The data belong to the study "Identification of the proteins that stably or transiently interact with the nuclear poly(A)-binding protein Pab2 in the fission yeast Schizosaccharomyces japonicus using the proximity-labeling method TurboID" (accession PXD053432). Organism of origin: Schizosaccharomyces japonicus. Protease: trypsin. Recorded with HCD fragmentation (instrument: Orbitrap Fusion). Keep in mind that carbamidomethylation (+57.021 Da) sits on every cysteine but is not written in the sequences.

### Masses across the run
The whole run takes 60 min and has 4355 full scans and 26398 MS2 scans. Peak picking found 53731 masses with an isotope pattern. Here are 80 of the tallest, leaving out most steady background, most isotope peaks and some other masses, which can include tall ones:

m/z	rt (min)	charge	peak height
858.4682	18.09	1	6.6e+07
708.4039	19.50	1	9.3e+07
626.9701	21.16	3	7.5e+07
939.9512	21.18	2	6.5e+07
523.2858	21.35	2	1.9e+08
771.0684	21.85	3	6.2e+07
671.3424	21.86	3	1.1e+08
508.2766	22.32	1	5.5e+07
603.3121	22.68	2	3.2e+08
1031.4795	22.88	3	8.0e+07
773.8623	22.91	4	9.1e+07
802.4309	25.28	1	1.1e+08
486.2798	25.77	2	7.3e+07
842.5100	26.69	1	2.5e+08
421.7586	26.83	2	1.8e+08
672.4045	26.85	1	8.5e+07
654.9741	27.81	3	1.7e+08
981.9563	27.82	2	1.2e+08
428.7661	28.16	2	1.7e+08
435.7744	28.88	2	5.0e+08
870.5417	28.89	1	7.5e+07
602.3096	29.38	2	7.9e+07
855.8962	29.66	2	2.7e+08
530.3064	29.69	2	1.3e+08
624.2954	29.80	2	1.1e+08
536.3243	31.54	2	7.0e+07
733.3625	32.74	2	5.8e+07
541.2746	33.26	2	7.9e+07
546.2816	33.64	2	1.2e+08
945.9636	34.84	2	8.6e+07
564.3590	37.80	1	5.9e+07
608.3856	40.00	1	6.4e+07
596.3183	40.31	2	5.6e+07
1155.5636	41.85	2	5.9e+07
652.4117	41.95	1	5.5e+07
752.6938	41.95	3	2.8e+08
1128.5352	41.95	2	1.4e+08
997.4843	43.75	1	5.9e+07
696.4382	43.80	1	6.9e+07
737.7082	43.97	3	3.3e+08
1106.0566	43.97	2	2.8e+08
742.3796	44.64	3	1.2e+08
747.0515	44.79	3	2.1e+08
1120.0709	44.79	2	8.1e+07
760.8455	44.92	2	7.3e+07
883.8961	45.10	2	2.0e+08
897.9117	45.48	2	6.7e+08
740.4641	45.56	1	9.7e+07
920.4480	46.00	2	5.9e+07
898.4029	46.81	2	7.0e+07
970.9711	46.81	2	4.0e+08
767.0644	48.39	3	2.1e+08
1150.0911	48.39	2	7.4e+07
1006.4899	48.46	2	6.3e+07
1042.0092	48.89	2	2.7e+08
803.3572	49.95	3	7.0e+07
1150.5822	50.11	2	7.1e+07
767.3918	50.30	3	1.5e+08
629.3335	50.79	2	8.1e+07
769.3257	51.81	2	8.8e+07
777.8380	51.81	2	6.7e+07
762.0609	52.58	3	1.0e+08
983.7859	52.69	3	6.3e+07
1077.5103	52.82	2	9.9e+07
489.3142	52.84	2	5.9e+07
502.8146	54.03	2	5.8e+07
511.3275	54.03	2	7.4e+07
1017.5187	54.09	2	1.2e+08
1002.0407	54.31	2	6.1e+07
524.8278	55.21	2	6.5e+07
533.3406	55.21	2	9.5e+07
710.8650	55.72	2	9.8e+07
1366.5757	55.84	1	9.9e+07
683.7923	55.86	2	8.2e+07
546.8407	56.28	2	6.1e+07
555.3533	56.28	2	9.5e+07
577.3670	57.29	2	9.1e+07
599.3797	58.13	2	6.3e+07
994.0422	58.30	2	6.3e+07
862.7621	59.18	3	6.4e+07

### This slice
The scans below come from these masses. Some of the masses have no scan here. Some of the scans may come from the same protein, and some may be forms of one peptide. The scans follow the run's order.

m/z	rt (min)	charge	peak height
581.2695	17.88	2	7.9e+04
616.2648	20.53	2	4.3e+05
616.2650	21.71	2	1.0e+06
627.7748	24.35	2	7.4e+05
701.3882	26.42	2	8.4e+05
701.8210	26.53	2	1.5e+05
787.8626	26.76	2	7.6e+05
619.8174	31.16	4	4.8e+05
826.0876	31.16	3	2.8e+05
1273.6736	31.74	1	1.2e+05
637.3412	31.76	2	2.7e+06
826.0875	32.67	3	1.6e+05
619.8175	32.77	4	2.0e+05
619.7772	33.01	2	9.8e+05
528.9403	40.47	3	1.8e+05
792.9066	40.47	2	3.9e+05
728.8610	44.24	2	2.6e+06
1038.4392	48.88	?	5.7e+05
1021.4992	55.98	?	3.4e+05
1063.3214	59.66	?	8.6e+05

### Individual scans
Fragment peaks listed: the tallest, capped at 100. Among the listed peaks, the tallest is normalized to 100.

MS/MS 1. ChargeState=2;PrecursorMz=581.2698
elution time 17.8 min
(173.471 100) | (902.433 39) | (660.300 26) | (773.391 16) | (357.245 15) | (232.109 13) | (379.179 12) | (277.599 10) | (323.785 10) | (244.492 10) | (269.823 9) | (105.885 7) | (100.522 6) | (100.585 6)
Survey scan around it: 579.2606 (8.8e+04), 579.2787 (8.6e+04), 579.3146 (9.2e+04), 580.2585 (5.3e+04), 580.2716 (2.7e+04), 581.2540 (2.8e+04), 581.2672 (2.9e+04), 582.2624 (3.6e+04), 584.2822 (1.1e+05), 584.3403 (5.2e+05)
Assignment: CVELGGNDAAR (0.90)
Ion assignments: 902.433 [y9], 660.300 [y7], 773.391 [y8], 232.109 [a2]

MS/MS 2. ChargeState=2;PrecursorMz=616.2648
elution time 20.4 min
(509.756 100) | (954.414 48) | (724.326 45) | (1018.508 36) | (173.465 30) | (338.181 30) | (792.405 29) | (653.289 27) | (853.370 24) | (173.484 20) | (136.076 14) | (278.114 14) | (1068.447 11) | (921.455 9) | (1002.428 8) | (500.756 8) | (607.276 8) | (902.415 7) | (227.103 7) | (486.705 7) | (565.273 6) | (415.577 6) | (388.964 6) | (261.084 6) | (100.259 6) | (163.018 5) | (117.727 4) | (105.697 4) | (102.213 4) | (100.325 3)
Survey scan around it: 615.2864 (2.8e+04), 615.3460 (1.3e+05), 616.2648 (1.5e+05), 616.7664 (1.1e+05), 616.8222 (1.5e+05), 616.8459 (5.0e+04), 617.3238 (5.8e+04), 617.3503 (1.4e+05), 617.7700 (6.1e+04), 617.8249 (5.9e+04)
Assignment: YNTEAAEDYR (0.99)
Ion assignments: 954.414 [y8], 724.326 [y6], 338.181 [y2], 653.289 [y5], 853.370 [y7], 136.076 [imm Y], 278.114 [b2], 261.084 [b2-NH3]

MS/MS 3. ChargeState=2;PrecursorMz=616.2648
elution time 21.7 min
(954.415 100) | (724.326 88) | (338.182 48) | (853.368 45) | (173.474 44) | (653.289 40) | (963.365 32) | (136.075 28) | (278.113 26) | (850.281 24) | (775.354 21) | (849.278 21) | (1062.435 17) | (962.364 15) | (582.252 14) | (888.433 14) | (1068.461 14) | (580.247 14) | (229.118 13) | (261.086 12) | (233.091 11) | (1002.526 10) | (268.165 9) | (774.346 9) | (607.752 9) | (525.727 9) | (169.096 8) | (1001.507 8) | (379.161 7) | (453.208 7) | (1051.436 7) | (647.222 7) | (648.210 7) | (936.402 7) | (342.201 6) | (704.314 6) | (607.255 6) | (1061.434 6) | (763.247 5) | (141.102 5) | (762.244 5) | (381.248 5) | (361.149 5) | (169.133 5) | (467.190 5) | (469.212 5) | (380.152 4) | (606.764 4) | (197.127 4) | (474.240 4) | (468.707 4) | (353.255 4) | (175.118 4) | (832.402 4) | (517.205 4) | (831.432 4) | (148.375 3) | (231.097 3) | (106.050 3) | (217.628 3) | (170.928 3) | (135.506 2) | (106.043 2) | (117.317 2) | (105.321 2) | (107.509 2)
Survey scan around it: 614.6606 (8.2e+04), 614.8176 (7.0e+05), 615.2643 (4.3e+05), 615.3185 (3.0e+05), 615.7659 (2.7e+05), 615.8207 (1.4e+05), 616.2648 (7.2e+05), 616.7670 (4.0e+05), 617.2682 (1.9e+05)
The same precursor as scan 2. The peaks in common include scan 2's b2, y2, y5, y6, y7 and y8.
Assignment: YNTEAAEDYR (0.99)
Ion assignments: 954.415 [y8], 724.326 [y6], 338.182 [y2], 853.368 [y7], 653.289 [y5], 136.075 [imm Y], 278.113 [b2], 582.252 [y4], 1068.461 [y9], 261.086 [b2-NH3], 607.752 [precursor-NH3(2+)], 525.727 [y9-H2O(2+)], 379.161 [b3], 453.208 [y3], 1051.436 [y9-NH3], 936.402 [y8-H2O], 607.255 [precursor-H2O(2+)], 361.149 [b3-H2O], 469.212 [y8-H2O(2+)+i], 468.707 [y8-H2O(2+)], 175.118 [y1], 231.097 [TE internal]

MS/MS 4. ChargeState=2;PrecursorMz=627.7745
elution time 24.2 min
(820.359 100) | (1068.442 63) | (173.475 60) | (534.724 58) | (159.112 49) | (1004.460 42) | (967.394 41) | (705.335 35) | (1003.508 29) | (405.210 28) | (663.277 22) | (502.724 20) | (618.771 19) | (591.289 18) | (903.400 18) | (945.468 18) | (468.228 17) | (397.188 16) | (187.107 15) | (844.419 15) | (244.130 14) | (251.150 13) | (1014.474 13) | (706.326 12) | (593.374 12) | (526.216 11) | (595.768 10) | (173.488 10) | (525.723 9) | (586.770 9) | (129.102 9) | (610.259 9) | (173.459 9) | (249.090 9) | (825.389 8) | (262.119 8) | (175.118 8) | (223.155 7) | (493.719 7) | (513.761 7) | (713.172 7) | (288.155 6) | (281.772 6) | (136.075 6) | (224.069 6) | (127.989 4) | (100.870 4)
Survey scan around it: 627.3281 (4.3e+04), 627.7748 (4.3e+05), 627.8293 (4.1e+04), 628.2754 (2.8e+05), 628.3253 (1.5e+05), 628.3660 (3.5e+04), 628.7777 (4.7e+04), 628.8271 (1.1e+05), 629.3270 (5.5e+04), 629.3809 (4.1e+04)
Assignment: SVTM(ox)DNWTER (0.99)
Ion assignments: 820.359 [y6], 1068.442 [y8], 534.724 [y8(2+)], 159.112 [a2], 967.394 [y7], 705.335 [y5], 405.210 [y3], 502.724 [y8-CH4SO(2+)], 618.771 [precursor-H2O(2+)], 591.289 [y4], 903.400 [y7-CH4SO], 187.107 [b2], 526.216 [y8-NH3(2+)], 525.723 [y8-H2O(2+)], 249.090 [TM(ox) internal], 175.118 [y1], 288.155 [b3]

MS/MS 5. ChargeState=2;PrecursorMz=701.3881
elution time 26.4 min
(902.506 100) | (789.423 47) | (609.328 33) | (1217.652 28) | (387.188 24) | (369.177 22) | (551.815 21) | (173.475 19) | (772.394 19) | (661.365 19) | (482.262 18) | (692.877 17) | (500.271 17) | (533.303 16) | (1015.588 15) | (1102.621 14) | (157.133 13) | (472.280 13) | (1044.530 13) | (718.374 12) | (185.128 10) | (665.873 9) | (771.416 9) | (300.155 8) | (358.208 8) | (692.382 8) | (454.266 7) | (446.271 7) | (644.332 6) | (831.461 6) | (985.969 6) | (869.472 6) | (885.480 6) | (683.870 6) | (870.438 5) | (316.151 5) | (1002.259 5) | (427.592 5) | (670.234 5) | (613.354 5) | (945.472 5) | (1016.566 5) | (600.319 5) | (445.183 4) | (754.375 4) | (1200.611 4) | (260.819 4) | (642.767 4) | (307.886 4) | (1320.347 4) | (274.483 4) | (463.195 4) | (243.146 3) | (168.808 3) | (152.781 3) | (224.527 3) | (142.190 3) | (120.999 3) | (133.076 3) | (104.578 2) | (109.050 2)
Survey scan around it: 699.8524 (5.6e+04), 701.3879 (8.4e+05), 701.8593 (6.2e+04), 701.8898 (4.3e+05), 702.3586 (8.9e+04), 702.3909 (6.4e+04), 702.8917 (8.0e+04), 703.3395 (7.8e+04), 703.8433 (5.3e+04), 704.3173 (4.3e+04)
Assignment: ALDSIIQQSGNKK (0.99)
Ion assignments: 902.506 [y8], 789.423 [y7], 609.328 [y11(2+)], 1217.652 [y11], 387.188 [b4], 369.177 [b4-H2O], 551.815 [y10(2+)], 772.394 [y7-NH3], 661.365 [y6], 482.262 [b5-H2O], 692.877 [precursor-NH3(2+)], 500.271 [b5], 533.303 [y5], 1015.588 [y9], 1102.621 [y10], 157.133 [a2], 472.280 [a5], 185.128 [b2], 665.873 [y12(2+)], 771.416 [y7-H2O], 300.155 [b3], 692.382 [precursor-H2O(2+)], 446.271 [y4], 644.332 [y6-NH3], 869.472 [b8], 885.480 [y8-NH3], 316.151 [LDS internal], 613.354 [b6], 600.319 [y11-H2O(2+)], 1200.611 [y11-NH3], 243.146 [NK internal]

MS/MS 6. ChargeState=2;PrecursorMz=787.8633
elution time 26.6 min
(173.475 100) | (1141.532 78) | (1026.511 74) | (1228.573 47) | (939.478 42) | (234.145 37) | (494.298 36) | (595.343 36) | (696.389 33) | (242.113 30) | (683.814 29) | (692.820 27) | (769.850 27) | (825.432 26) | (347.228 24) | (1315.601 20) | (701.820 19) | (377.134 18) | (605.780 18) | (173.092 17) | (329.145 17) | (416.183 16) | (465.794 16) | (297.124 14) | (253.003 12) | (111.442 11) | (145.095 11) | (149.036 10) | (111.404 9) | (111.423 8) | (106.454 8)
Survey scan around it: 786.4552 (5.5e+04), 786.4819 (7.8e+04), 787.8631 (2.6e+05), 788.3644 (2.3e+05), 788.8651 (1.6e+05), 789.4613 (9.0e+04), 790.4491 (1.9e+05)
Assignment: ATSSSDSNETTFLSK (0.99)
Ion assignments: 1141.532 [y10], 1026.511 [y9], 1228.573 [y11], 939.478 [y8], 234.145 [y2], 494.298 [y4], 595.343 [y5], 696.389 [y6], 242.113 [b3-H2O], 692.820 [y13-H2O(2+)], 825.432 [y7], 347.228 [y3], 1315.601 [y12], 701.820 [y13(2+)], 605.780 [y11-H2O(2+)], 173.092 [b2], 329.145 [b4-H2O], 145.095 [a2]

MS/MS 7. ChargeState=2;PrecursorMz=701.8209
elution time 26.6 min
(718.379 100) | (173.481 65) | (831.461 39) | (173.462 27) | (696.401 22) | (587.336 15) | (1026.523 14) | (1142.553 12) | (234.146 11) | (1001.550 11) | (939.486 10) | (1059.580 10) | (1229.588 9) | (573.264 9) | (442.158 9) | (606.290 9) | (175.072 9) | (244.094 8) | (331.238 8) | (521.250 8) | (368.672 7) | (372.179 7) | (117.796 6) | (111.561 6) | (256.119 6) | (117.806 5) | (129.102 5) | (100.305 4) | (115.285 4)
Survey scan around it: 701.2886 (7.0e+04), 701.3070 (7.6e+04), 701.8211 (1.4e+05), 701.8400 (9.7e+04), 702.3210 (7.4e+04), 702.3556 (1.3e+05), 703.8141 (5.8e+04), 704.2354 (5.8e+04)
Compared with scan 6, this peptide measures about 172.08 Da lighter. The peaks in common include that scan's y2, y6, y8 and y9.
Assignment: SSSDSNETTFLSK (0.90)
Ion assignments: 696.401 [y6], 1026.523 [y9], 234.146 [y2], 939.486 [y8], 606.290 [y11-NH3(2+)], 175.072 [b2], 244.094 [b3-H2O], 129.102 [y1-H2O]

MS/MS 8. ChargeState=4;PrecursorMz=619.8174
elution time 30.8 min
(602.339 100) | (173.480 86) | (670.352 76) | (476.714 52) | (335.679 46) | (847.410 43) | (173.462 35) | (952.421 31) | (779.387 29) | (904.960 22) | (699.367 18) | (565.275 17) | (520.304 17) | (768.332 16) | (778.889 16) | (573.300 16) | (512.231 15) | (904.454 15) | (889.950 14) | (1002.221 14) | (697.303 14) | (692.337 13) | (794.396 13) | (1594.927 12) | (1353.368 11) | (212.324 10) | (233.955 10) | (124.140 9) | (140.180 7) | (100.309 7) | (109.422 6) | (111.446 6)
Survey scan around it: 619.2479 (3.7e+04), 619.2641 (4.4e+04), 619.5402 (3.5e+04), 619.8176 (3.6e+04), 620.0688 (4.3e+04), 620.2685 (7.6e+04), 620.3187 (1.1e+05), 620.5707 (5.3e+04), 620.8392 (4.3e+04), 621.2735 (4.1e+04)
Assignment: YFAHLGSINANRPDHLPPSQGGK (0.60)
Ion assignments: 670.352 [y7], 335.679 [y7(2+)], 847.410 [b15(2+)], 779.387 [b14(2+)+i], 565.275 [b15(3+)], 778.889 [b14(2+)], 573.300 [y6], 794.396 [y15(2+)]

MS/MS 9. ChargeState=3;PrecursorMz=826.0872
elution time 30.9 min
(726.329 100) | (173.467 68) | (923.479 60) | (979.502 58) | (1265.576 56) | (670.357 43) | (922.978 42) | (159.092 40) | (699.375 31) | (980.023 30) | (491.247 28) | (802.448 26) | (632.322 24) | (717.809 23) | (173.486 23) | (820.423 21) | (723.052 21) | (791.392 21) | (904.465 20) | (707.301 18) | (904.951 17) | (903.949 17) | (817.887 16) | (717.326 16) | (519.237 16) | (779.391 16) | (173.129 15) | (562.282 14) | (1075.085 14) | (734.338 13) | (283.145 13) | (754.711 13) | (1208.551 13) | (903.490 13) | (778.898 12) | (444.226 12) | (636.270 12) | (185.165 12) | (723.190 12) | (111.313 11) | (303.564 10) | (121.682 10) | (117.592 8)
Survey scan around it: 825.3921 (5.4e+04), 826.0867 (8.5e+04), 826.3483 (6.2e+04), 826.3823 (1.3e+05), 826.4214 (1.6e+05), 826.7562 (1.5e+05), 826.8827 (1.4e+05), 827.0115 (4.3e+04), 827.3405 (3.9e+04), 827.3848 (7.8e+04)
Assignment: YFAHLGSINANRPDHLPPSQGGK (0.60)
Ion assignments: 923.479 [y18(2+)+i], 979.502 [y19(2+)], 670.357 [y7], 922.978 [y18(2+)], 632.322 [b5], 820.423 [precursor-NH3(3+)], 903.949 [b16(2+)], 519.237 [b4], 283.145 [a2], 778.898 [b14(2+)]

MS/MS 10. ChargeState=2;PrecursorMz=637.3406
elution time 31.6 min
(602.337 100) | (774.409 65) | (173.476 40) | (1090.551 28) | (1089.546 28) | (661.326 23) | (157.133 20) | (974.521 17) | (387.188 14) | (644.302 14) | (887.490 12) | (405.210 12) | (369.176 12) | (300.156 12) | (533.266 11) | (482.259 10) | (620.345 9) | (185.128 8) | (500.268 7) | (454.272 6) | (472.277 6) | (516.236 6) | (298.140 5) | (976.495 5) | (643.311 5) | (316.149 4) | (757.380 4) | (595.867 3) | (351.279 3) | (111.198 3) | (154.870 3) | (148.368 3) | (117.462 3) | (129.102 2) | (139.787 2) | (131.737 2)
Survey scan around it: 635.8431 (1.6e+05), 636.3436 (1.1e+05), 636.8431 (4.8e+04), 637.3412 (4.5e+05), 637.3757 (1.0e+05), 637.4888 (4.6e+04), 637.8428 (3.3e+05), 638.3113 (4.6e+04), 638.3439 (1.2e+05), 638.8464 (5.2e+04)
Against scan 5, the neutral mass is about 128.10 Da lighter. Shared peaks include scan 5's b2, b3, b4 and b5. Shifted by that mass: scan 5's y5 to 405.210 (y4 here), y6 to 533.266 (y5 here), y7 to 661.326 (y6 here), y8 to 774.409 (y7 here), y9 to 887.490 (y8 here).
Assignment: ALDSIIQQSGNK (0.99)
Ion assignments: 774.409 [y7], 1090.551 [y10+i], 1089.546 [y10], 661.326 [y6], 157.133 [a2], 974.521 [y9], 387.188 [b4], 644.302 [y6-NH3], 887.490 [y8], 405.210 [y4], 369.176 [b4-H2O], 300.156 [b3], 533.266 [y5], 482.259 [b5-H2O], 185.128 [b2], 500.268 [b5], 472.277 [a5], 516.236 [y5-NH3], 298.140 [LDS-H2O internal], 643.311 [y6-H2O], 316.149 [LDS internal], 757.380 [y7-NH3], 129.102 [y1-H2O]

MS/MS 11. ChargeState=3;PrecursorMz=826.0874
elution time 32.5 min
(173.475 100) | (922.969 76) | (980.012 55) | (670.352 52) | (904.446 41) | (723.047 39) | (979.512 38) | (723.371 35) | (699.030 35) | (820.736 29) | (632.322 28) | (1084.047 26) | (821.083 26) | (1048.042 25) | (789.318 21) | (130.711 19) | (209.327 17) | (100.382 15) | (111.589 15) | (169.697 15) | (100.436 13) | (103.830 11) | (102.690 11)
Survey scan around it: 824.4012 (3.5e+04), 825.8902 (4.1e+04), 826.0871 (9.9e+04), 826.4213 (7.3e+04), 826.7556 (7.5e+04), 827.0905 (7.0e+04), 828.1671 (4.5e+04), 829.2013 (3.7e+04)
Assignment: YFAHLGSINANRPDHLPPSQGGK (0.60)
Ion assignments: 922.969 [y18(2+)], 980.012 [y19(2+)+i], 670.352 [y7], 979.512 [y19(2+)], 699.030 [y20(3+)], 632.322 [b5], 1048.042 [y20(2+)]

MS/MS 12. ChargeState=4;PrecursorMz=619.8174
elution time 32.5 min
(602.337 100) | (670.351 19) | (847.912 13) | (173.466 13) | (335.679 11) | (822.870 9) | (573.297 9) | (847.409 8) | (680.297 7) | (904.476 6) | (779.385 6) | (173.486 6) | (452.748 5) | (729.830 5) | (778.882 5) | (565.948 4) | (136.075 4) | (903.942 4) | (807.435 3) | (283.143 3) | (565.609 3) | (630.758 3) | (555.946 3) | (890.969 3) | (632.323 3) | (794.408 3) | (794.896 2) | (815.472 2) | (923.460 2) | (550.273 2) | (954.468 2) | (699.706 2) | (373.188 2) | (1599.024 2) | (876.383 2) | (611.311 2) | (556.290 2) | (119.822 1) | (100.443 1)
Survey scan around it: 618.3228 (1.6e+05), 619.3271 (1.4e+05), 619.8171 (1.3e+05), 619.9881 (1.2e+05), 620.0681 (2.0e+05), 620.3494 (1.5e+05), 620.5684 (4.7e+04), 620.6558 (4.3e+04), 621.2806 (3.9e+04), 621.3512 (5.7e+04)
Assignment: YFAHLGSINANRPDHLPPSQGGK (0.90)
Ion assignments: 670.351 [y7], 847.912 [b15(2+)+i], 335.679 [y7(2+)], 573.297 [y6], 847.409 [b15(2+)], 779.385 [b14(2+)+i], 778.882 [b14(2+)], 136.075 [imm Y], 903.942 [b16(2+)], 283.143 [a2], 632.323 [b5], 794.408 [y15(2+)]

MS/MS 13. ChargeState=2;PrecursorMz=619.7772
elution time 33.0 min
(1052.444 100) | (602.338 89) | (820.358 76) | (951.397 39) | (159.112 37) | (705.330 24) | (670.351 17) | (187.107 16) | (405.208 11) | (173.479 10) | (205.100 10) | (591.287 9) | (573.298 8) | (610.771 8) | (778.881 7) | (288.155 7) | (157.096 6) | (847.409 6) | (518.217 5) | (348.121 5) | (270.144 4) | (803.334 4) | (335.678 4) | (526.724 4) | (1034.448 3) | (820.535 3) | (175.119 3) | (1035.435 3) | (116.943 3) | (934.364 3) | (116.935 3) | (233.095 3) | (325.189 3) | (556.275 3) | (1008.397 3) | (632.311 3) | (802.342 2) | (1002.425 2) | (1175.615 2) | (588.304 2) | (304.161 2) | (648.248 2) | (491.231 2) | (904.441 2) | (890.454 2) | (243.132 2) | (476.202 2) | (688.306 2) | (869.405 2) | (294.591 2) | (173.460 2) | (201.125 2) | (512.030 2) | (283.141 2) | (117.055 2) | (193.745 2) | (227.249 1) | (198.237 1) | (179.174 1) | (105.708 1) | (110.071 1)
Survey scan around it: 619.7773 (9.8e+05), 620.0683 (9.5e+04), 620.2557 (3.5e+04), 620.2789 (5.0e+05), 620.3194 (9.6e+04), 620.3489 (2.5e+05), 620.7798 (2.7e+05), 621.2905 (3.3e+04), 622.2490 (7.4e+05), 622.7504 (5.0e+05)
Compared with scan 4, the neutral mass is about 15.99 Da lighter. Shared peaks include that scan's b2, b3, y1, y3, y4, y5 and y6. Moved by the same mass, divided by the ion's charge: that scan's y7 to 951.397, y8 to 1052.444, y8(2+) to 526.724.
Assignment: SVTMDNWTER (0.99)
Ion assignments: 1052.444 [y8], 820.358 [y6], 951.397 [y7], 159.112 [a2], 705.330 [y5], 187.107 [b2], 405.208 [y3], 205.100 [TM-CO internal], 591.287 [y4], 610.771 [precursor-H2O(2+)], 288.155 [b3], 518.217 [y8-NH3(2+)], 348.121 [TMD internal], 270.144 [b3-H2O], 803.334 [y6-NH3], 526.724 [y8(2+)], 175.119 [y1], 934.364 [y7-NH3], 233.095 [TM internal], 802.342 [y6-H2O], 304.161 [y2], 476.202 [y7(2+)], 688.306 [y5-NH3], 201.125 [VT internal]

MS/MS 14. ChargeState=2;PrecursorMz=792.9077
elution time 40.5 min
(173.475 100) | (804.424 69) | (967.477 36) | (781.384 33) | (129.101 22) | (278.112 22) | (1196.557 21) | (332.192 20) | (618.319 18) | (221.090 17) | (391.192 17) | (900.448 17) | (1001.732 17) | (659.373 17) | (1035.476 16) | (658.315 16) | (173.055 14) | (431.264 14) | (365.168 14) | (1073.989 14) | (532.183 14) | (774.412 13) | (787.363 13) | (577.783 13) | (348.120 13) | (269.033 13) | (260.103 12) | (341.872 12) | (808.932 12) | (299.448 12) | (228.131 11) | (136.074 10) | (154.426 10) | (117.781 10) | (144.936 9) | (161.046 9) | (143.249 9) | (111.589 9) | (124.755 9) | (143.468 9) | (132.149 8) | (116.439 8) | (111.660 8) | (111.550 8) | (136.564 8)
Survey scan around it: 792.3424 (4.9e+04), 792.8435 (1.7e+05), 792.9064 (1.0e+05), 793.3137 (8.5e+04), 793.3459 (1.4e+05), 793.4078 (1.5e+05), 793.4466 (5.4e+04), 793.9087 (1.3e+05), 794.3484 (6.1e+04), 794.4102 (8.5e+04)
Assignment: KFLNDYPEFVNAK (0.90)
Ion assignments: 804.424 [y7], 967.477 [y8], 781.384 [b6], 129.101 [y1-H2O], 1196.557 [y10], 332.192 [y3], 618.319 [b5], 391.192 [b6(2+)], 658.315 [PEFVNA internal], 431.264 [y4], 577.783 [b9(2+)], 136.074 [imm Y]

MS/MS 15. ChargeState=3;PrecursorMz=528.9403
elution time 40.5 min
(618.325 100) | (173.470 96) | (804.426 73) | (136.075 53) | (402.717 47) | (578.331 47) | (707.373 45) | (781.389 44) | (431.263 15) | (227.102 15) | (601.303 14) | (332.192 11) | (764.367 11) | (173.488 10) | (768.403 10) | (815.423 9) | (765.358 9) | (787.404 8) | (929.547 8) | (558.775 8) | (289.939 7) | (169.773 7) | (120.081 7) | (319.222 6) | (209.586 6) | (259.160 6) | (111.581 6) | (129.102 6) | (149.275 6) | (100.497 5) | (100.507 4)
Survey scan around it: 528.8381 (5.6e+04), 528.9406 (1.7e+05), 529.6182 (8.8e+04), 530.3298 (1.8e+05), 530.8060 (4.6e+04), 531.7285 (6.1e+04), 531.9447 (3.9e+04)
The same neutral mass as scan 14, in a different charge state and at about the same time. Shared peaks include scan 14's b5, b6, y3, y4 and y7.
Assignment: KFLNDYPEFVNAK (0.99)
Ion assignments: 618.325 [b5], 804.426 [y7], 136.075 [imm Y], 402.717 [y7(2+)], 578.331 [y5], 707.373 [y6], 781.389 [b6], 431.263 [y4], 227.102 [PE internal], 601.303 [b5-NH3], 332.192 [y3], 764.367 [b6-NH3], 787.404 [y7-NH3], 120.081 [imm F], 129.102 [y1-H2O]

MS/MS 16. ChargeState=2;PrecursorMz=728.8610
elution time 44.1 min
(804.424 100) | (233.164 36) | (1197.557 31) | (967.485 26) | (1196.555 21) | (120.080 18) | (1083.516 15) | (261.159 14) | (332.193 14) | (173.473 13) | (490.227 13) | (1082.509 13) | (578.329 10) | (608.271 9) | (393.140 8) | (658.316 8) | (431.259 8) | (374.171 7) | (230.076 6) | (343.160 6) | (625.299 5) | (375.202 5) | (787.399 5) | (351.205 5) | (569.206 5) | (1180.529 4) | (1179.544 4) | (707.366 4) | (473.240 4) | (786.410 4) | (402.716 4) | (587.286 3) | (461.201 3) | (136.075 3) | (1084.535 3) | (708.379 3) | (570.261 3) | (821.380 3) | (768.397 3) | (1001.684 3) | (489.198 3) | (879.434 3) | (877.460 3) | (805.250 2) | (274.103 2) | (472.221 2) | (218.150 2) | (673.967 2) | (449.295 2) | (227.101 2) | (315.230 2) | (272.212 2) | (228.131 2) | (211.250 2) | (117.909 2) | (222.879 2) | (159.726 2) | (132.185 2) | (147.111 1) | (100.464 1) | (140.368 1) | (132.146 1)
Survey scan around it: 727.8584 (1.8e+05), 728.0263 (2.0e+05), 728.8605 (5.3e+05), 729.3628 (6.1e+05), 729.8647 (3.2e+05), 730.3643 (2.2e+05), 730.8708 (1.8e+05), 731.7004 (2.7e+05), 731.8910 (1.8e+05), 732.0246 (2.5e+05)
Compared with scan 15, the neutral mass is about 128.09 Da lighter. The peaks in common include that scan's y3, y4, y5, y6, y7 and y7(2+). Moved by the same mass: that scan's b5 to 490.227 (b4 here).
Assignment: FLNDYPEFVNAK (0.99)
Ion assignments: 804.424 [y7], 233.164 [a2], 1197.557 [y10+i], 967.485 [y8], 1196.555 [y10], 120.080 [imm F], 1083.516 [y9+i], 261.159 [b2], 332.193 [y3], 490.227 [b4], 1082.509 [y9], 578.329 [y5], 393.140 [NDY internal], 658.316 [PEFVNA internal], 431.259 [y4], 374.171 [PEF internal], 230.076 [ND internal], 343.160 [LND internal], 375.202 [b3], 787.399 [y7-NH3], 1179.544 [y10-NH3], 707.366 [y6], 473.240 [PEFV internal], 786.410 [y7-H2O], 402.716 [y7(2+)], 136.075 [imm Y], 472.221 [b4-H2O], 218.150 [y2], 227.101 [PE internal], 228.131 [LN internal], 147.111 [y1]

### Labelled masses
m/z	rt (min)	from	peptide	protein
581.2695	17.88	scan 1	CVELGGNDAAR	GTPase activating protein (B6K3S7)
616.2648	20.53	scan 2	YNTEAAEDYR	GTPase activating protein (B6K3S7)
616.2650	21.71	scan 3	YNTEAAEDYR	GTPase activating protein (B6K3S7)
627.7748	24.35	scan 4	SVTM(ox)DNWTER	GTPase activating protein (B6K3S7)
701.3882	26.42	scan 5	ALDSIIQQSGNKK	GTPase activating protein (B6K3S7)
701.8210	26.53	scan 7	SSSDSNETTFLSK	GTPase activating protein (B6K3S7)
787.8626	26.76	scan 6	ATSSSDSNETTFLSK	GTPase activating protein (B6K3S7)
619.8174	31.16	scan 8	YFAHLGSINANRPDHLPPSQGGK (uncertain)	GTPase activating protein (B6K3S7), if the peptide is right
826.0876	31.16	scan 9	YFAHLGSINANRPDHLPPSQGGK (uncertain)	GTPase activating protein (B6K3S7), if the peptide is right
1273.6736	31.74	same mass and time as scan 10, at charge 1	ALDSIIQQSGNK	GTPase activating protein (B6K3S7)
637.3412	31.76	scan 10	ALDSIIQQSGNK	GTPase activating protein (B6K3S7)
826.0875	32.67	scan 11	YFAHLGSINANRPDHLPPSQGGK (uncertain)	GTPase activating protein (B6K3S7), if the peptide is right
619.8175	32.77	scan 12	YFAHLGSINANRPDHLPPSQGGK	GTPase activating protein (B6K3S7)
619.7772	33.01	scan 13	SVTMDNWTER	GTPase activating protein (B6K3S7)
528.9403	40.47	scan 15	KFLNDYPEFVNAK	GTPase activating protein (B6K3S7)
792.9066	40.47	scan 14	KFLNDYPEFVNAK	GTPase activating protein (B6K3S7)
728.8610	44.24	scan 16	FLNDYPEFVNAK	GTPase activating protein (B6K3S7)
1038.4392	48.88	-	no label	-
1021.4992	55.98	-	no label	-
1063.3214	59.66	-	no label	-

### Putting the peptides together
- Scans 1, 2, 3, 4, 5, 6, 7, 10, 12, 13, 14, 15 and 16: 10 peptides of GTPase activating protein (SJAG_03268, B6K3S7). These scans cover residues 6-18, 58-67, 71-94, 100-109, 141-155 and 161-183 of its 305 residues. Scans 8, 9 and 11 may belong here too.